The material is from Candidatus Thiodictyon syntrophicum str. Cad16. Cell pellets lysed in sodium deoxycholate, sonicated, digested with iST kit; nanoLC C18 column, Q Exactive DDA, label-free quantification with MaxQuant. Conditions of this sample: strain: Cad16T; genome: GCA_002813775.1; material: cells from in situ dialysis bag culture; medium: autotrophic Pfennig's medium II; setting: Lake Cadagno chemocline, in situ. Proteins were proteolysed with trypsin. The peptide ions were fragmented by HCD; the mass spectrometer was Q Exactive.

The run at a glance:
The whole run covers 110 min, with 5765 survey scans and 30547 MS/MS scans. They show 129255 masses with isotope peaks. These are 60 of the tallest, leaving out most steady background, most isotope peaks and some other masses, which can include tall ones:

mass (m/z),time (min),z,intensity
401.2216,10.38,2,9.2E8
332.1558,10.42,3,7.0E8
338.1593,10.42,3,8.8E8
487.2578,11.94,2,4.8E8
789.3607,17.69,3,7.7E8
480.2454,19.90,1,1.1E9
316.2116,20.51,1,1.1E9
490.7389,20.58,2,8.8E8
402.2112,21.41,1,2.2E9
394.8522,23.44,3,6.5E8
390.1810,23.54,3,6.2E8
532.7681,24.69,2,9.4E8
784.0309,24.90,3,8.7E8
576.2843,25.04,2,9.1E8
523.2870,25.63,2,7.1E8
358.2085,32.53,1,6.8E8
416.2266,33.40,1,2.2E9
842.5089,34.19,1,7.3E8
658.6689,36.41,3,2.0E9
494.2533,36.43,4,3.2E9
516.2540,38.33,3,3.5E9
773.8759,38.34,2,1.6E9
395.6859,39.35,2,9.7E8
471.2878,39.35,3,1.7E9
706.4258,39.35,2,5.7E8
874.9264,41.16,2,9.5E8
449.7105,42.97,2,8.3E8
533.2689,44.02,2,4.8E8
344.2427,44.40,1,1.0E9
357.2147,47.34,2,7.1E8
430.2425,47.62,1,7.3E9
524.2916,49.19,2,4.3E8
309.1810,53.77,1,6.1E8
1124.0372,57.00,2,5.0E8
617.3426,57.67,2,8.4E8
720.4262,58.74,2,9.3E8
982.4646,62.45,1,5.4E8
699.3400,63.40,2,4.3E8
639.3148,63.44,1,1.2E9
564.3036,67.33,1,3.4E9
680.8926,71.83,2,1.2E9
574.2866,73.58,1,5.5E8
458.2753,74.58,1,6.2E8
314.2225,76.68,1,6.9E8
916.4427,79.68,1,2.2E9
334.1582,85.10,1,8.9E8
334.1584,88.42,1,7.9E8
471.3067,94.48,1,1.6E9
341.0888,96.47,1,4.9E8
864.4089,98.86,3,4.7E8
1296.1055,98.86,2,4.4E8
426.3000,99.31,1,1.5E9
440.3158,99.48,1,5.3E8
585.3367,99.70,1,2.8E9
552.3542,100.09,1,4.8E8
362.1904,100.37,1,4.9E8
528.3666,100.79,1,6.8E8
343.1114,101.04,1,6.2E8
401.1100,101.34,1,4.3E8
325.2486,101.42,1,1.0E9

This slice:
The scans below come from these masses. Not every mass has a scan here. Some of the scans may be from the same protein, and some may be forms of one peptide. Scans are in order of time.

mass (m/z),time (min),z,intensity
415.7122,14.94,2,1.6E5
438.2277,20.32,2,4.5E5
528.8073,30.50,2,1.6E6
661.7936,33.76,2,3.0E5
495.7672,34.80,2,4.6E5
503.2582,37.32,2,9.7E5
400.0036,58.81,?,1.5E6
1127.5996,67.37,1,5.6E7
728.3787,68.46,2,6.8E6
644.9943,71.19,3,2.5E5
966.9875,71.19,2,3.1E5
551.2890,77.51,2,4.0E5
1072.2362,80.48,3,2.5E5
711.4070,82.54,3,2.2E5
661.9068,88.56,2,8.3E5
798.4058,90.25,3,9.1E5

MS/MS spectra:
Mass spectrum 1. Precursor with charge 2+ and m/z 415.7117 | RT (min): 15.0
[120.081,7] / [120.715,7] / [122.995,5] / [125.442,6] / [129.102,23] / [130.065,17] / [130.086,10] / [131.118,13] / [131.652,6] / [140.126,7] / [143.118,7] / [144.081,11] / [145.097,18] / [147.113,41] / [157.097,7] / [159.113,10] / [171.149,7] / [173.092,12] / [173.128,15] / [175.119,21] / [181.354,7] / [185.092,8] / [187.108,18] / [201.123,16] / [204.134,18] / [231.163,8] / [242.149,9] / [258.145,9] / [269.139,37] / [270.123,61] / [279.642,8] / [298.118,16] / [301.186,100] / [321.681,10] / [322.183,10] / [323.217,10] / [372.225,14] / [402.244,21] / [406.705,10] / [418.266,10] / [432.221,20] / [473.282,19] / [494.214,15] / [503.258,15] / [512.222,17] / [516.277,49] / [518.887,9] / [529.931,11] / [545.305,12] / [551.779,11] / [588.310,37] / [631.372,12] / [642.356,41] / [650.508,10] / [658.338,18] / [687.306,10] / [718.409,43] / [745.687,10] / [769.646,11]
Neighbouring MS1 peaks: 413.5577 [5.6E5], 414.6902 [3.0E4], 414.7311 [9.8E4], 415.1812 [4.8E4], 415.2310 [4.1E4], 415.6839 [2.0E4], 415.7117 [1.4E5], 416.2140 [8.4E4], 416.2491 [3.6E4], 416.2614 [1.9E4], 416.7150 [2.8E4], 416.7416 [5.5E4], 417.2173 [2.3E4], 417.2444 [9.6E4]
Ion assignments:
147.11 y1
204.13 y2
301.19 y3
372.23 y4
516.28 y6
129.10 y1-H2O
130.09 y1-NH3
187.11 y2-NH3
298.12 b2-NH3
512.22 b5-H2O
406.71 prec-H2O 2+
Peptide: QWGSAPGK
Confidence: 0.90

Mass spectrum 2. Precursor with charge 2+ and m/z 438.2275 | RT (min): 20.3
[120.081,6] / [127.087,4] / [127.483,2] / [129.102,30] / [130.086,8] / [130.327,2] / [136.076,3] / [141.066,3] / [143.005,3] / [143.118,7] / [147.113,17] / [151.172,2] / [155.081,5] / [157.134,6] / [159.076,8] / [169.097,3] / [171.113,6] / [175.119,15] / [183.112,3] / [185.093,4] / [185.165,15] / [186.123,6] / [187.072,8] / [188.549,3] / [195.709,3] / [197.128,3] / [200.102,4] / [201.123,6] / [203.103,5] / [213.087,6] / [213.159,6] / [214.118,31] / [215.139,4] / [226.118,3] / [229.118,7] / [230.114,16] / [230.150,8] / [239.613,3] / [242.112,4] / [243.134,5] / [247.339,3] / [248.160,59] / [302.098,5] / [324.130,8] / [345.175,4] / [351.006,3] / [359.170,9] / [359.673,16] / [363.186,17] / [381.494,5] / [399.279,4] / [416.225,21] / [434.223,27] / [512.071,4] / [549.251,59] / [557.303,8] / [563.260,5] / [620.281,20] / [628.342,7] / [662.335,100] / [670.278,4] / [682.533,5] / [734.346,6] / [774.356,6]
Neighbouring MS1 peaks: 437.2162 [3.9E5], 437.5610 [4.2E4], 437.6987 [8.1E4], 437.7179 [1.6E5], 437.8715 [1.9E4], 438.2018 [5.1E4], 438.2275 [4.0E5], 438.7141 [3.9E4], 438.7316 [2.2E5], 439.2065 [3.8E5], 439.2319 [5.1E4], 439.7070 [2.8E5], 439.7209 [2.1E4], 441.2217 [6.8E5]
Ion assignments:
147.11 y1
248.16 y2
363.19 y3
434.22 y4
549.25 y5
662.34 y6
214.12 b3
129.10 y1-H2O
130.09 y1-NH3
230.15 y2-H2O
345.18 y3-H2O
186.12 a3
159.08 internal-DA-CO
185.17 internal-VL-CO
187.07 internal-DA
201.12 internal-LD-CO
213.16 internal-VL
229.12 internal-LD
302.10 internal-DAD
Peptide: GGVLDADTK
Confidence: 0.99

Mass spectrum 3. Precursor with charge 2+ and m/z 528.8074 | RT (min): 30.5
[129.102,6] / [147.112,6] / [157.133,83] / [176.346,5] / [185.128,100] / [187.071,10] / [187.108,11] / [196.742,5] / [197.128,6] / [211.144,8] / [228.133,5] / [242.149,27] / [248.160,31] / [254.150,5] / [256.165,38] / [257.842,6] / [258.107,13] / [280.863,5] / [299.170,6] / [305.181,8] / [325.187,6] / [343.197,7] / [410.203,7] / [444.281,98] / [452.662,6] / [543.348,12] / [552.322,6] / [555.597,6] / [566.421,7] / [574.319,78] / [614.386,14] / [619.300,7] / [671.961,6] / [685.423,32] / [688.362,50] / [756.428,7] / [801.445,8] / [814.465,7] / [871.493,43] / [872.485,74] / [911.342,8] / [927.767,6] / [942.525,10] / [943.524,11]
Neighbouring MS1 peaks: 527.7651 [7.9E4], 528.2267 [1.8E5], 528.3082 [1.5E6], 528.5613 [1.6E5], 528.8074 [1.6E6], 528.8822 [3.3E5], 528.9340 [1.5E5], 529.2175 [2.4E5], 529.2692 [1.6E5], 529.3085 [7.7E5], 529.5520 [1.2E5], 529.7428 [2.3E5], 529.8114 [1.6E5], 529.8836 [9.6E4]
Ion assignments:
147.11 y1
305.18 y3
574.32 y6
688.36 y7
801.45 y8
872.49 y9
943.52 y10
185.13 b2
256.17 b3
129.10 y1-H2O
157.13 a2
228.13 internal-LN
299.17 internal-ALN
325.19 internal-LNP
Peptide: LAALNPTASAK
Confidence: 0.98

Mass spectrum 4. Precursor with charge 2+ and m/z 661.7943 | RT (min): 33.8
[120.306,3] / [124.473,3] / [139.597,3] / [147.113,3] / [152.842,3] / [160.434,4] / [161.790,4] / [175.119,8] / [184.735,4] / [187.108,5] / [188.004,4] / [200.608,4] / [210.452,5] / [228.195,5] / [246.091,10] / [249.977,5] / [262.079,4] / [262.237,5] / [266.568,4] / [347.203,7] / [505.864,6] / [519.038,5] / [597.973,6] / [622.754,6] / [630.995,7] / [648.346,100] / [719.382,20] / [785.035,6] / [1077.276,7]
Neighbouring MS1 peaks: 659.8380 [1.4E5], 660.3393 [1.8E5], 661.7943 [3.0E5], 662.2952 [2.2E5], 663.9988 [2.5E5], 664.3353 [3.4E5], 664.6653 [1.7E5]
Ion assignments:
175.12 y1
347.20 y3
648.35 y6
719.38 y7
246.09 b2
Peptide: MNDDQAPGFATR
Confidence: 0.90

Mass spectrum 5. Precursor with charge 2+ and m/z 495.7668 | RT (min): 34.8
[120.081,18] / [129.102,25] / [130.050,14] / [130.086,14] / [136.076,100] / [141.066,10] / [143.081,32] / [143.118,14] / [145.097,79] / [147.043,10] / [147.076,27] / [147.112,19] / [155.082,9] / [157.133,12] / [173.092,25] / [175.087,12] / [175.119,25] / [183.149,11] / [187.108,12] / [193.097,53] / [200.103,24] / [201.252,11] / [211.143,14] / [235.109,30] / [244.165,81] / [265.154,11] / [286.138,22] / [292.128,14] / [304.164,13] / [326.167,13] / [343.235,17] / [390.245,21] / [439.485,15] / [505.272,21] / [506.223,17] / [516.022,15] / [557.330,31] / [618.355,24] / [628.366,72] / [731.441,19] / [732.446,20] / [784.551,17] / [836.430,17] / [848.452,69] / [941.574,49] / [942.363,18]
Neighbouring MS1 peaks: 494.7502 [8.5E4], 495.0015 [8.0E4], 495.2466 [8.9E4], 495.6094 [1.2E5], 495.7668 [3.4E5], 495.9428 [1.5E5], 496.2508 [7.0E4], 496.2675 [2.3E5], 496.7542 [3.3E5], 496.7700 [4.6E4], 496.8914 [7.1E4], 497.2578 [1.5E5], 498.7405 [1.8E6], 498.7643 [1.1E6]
Ion assignments:
147.11 y1
244.17 y2
343.24 y3
557.33 y5
628.37 y6
848.45 y8
143.08 b2
200.10 b3
129.10 y1-H2O
130.09 y1-NH3
286.14 internal-AVD
292.13 internal-AGY
136.08 imm(Y)
Peptide: AAGYAVDVPK
Confidence: 0.99

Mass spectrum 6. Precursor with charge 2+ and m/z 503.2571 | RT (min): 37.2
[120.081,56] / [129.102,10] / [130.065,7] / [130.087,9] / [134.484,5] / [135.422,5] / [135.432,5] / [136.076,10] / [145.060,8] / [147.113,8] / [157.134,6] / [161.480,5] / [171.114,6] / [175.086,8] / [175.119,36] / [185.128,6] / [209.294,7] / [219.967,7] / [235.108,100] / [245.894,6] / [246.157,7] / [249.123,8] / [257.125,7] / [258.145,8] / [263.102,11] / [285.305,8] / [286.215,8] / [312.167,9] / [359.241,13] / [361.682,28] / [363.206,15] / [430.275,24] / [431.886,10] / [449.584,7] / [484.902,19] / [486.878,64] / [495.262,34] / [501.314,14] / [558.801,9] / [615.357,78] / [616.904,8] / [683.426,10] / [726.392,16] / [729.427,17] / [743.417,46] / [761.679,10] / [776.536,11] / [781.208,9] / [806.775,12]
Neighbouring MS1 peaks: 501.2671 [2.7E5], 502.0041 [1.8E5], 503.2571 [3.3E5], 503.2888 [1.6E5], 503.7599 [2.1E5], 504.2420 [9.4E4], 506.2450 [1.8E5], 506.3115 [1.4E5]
Ion assignments:
175.12 y1
246.16 y2
359.24 y3
430.28 y4
501.31 y5
615.36 y6
743.42 y7
263.10 b2
726.39 y7-NH3
235.11 a2
157.13 internal-AL-CO
185.13 internal-AL
257.13 internal-NAA
120.08 imm(F)
Peptide: DFQNAALAR
Confidence: 0.90

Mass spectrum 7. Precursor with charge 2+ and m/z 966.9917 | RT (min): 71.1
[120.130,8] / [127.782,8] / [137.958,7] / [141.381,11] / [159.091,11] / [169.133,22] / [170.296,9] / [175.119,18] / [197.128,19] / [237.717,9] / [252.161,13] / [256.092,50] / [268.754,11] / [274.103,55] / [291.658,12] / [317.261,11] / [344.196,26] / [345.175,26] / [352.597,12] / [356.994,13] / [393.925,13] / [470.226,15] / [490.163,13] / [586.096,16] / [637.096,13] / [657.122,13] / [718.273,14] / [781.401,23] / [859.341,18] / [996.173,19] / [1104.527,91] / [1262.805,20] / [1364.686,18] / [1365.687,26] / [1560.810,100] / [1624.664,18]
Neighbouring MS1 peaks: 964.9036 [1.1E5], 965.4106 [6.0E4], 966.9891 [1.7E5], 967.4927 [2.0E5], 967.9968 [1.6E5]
Ion assignments:
175.12 y1
1104.53 y11
1364.69 y13
1560.81 y15
274.10 b3
470.23 b5
256.09 b3-H2O
169.13 internal-VP-CO
197.13 internal-VP
344.20 internal-PVF
1365.69 y13 M+1
Peptide: GTDVPVFIGDQTTGDGVVR
Confidence: 0.90

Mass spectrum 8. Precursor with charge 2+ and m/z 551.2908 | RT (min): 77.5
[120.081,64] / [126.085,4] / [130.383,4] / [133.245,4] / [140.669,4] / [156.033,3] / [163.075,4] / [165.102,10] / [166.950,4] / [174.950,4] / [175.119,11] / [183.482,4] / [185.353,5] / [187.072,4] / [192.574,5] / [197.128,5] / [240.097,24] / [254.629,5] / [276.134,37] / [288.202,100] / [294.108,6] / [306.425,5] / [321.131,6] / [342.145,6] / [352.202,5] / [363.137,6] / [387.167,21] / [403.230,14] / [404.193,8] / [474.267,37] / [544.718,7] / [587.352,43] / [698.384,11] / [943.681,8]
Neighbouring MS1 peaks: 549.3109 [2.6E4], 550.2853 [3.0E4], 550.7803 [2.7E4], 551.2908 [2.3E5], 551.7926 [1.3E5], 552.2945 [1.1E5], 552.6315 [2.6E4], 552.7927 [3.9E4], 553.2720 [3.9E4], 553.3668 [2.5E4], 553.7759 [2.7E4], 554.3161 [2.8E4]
Ion assignments:
175.12 y1
288.20 y2
403.23 y3
474.27 y4
587.35 y5
698.38 y6-H2O
240.10 b2-NH3
187.07 internal-AD
Peptide: QQQELADLR at M+1
Confidence: 0.99

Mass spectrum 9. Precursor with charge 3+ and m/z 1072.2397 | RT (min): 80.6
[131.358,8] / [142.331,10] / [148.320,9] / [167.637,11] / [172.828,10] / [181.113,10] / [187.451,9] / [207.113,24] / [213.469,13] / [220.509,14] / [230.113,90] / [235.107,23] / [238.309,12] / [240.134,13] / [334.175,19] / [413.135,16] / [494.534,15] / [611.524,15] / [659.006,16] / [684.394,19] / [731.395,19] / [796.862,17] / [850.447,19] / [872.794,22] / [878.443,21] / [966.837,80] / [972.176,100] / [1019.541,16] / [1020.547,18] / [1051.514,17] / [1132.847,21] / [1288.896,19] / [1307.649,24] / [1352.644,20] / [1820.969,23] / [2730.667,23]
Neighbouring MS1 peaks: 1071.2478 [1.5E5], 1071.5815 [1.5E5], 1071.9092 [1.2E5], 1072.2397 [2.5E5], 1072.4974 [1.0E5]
Ion assignments: no assignments
Peptide: none found

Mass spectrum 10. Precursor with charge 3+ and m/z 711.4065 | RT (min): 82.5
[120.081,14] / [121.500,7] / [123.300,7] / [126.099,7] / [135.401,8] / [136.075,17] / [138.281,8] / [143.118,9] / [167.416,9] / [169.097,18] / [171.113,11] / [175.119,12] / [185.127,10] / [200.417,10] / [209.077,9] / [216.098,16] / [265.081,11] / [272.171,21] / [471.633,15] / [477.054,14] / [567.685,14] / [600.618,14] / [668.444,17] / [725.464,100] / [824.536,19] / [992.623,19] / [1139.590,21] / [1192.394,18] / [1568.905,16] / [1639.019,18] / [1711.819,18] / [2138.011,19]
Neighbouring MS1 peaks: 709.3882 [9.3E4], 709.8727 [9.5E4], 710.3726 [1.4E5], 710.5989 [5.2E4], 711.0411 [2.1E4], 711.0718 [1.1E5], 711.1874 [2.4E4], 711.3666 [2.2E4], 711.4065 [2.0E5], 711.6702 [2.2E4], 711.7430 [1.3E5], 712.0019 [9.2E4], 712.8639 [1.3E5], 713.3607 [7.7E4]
Ion assignments:
175.12 y1
668.44 y6
725.46 y7
824.54 y8
992.62 y10
216.10 b3
1139.59 b12
143.12 internal-AV-CO
169.10 internal-PA
171.11 internal-AV
120.08 imm(F)
Peptide: SGAAAVLVHEGFPAVGGPLLIR at M+1
Confidence: 0.90

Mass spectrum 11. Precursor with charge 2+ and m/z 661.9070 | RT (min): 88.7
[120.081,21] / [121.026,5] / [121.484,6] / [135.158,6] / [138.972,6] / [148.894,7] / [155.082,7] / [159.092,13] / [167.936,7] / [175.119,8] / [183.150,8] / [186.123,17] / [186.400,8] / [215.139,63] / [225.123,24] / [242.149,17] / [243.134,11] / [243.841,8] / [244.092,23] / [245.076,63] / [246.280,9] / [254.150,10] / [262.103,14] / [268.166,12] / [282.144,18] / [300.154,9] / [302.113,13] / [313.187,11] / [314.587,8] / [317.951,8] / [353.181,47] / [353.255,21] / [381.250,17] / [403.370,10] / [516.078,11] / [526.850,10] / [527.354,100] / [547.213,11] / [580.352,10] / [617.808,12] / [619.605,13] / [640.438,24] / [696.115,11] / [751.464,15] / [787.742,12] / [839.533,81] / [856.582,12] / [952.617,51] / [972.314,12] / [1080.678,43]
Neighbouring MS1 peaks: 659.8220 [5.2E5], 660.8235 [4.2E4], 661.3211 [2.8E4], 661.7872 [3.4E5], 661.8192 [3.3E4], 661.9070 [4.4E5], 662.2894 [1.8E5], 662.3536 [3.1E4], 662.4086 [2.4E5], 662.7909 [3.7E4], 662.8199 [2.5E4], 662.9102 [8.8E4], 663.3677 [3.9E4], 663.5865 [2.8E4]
Ion assignments:
527.35 y5
640.44 y6
839.53 y8
952.62 y9
1080.68 y11
243.13 b2
300.15 b3
751.46 y7-NH3
225.12 b2-H2O
282.14 b3-H2O
353.18 b4-H2O
215.14 a2
155.08 internal-PG
242.15 internal-QL
268.17 internal-LPG
313.19 internal-LAQ
381.25 internal-LPGL
Peptide: ELGALAQLPGLLK
Confidence: 0.99

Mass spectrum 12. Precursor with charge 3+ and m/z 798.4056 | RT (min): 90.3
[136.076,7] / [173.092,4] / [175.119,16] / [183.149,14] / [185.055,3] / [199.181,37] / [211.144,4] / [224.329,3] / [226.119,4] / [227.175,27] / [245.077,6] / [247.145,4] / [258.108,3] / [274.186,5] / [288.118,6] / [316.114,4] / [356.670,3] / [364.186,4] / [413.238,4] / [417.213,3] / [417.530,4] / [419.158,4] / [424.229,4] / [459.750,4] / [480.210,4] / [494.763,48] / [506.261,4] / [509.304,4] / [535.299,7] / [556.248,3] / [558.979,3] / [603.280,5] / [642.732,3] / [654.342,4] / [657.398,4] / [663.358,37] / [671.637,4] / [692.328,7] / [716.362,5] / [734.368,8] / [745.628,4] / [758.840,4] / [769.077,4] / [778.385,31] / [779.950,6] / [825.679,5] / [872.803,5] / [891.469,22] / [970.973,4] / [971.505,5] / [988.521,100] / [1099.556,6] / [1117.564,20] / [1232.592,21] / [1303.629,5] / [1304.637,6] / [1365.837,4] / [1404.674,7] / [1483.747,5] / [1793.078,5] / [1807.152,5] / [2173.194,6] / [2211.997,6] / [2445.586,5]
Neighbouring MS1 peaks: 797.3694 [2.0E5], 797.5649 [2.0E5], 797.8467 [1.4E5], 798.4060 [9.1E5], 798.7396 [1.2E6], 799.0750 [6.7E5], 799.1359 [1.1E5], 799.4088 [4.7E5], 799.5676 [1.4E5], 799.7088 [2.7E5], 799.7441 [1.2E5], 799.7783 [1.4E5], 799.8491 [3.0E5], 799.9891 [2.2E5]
Ion assignments:
175.12 y1
274.19 y2
535.30 y4
663.36 y5
778.39 y6
891.47 y7
988.52 y8
494.76 y8 2+
1117.56 y9
1232.59 y10
1303.63 y11
1404.67 y12
227.18 b2
413.24 b4
734.37 b7
1099.56 y9-H2O
716.36 b7-H2O
199.18 a2
173.09 internal-AT
183.15 internal-PL-CO
211.14 internal-PL
245.08 internal-DE
247.15 internal-FV
258.11 internal-ADA
288.12 internal-TAD
316.11 internal-ADE
364.19 internal-SYL
136.08 imm(Y)
1304.64 y11 M+1
Peptide: LLADASYLAATADEPLDQNFVR
Confidence: 0.99

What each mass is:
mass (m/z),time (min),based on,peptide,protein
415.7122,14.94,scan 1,QWGSAPGK,magnesium chelatase (A0A2K8UIS5)
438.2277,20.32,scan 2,GGVLDADTK,Formate acetyltransferase (A0A2K8U909)
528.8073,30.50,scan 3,LAALNPTASAK,magnesium chelatase (A0A2K8UIS5)
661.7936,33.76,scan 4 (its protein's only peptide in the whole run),MNDDQAPGFATR,L-methionine gamma-lyase (A0A2K8UDH5) (rests on one peptide)
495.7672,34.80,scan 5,AAGYAVDVPK,magnesium chelatase (A0A2K8UIS5)
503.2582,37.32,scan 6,DFQNAALAR,Formate acetyltransferase (A0A2K8U909)
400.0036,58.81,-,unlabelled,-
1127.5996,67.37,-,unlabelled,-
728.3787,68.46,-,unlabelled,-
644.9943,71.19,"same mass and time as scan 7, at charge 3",GTDVPVFIGDQTTGDGVVR,magnesium chelatase (A0A2K8UIS5)
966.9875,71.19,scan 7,GTDVPVFIGDQTTGDGVVR,magnesium chelatase (A0A2K8UIS5)
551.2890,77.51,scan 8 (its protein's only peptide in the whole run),QQQELADLR at M+1,lpxD (rests on one peptide)
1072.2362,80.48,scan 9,unlabelled,-
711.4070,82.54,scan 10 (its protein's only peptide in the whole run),SGAAAVLVHEGFPAVGGPLLIR at M+1,lpxD (rests on one peptide)
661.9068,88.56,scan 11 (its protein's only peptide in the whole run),ELGALAQLPGLLK,lpxD (rests on one peptide)
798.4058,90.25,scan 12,LLADASYLAATADEPLDQNFVR,magnesium chelatase (A0A2K8UIS5)

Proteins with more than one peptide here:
- Scans 1, 3, 5, 7 and 12: 5 peptides of magnesium chelatase (THSYN_31425, A0A2K8UIS5, Candidatus Thiodictyon). These scans cover residues 473-482, 527-534, 963-984, 1100-1118 and 1191-1201 of its 1245 residues.
- Scans 2 and 6: 2 peptides of Formate acetyltransferase (THSYN_11535, A0A2K8U909, Candidatus Thiodictyon). These scans cover residues 5-13 and 85-93 of its 772 residues.
- Scans 8, 10 and 11: 3 peptides of UDP-3-O-acylglucosamine N-acyltransferase (lpxD, A0A2K8U5A6, Candidatus Thiodictyon). These scans cover residues 57-78, 317-329 and 334-342 of its 355 residues.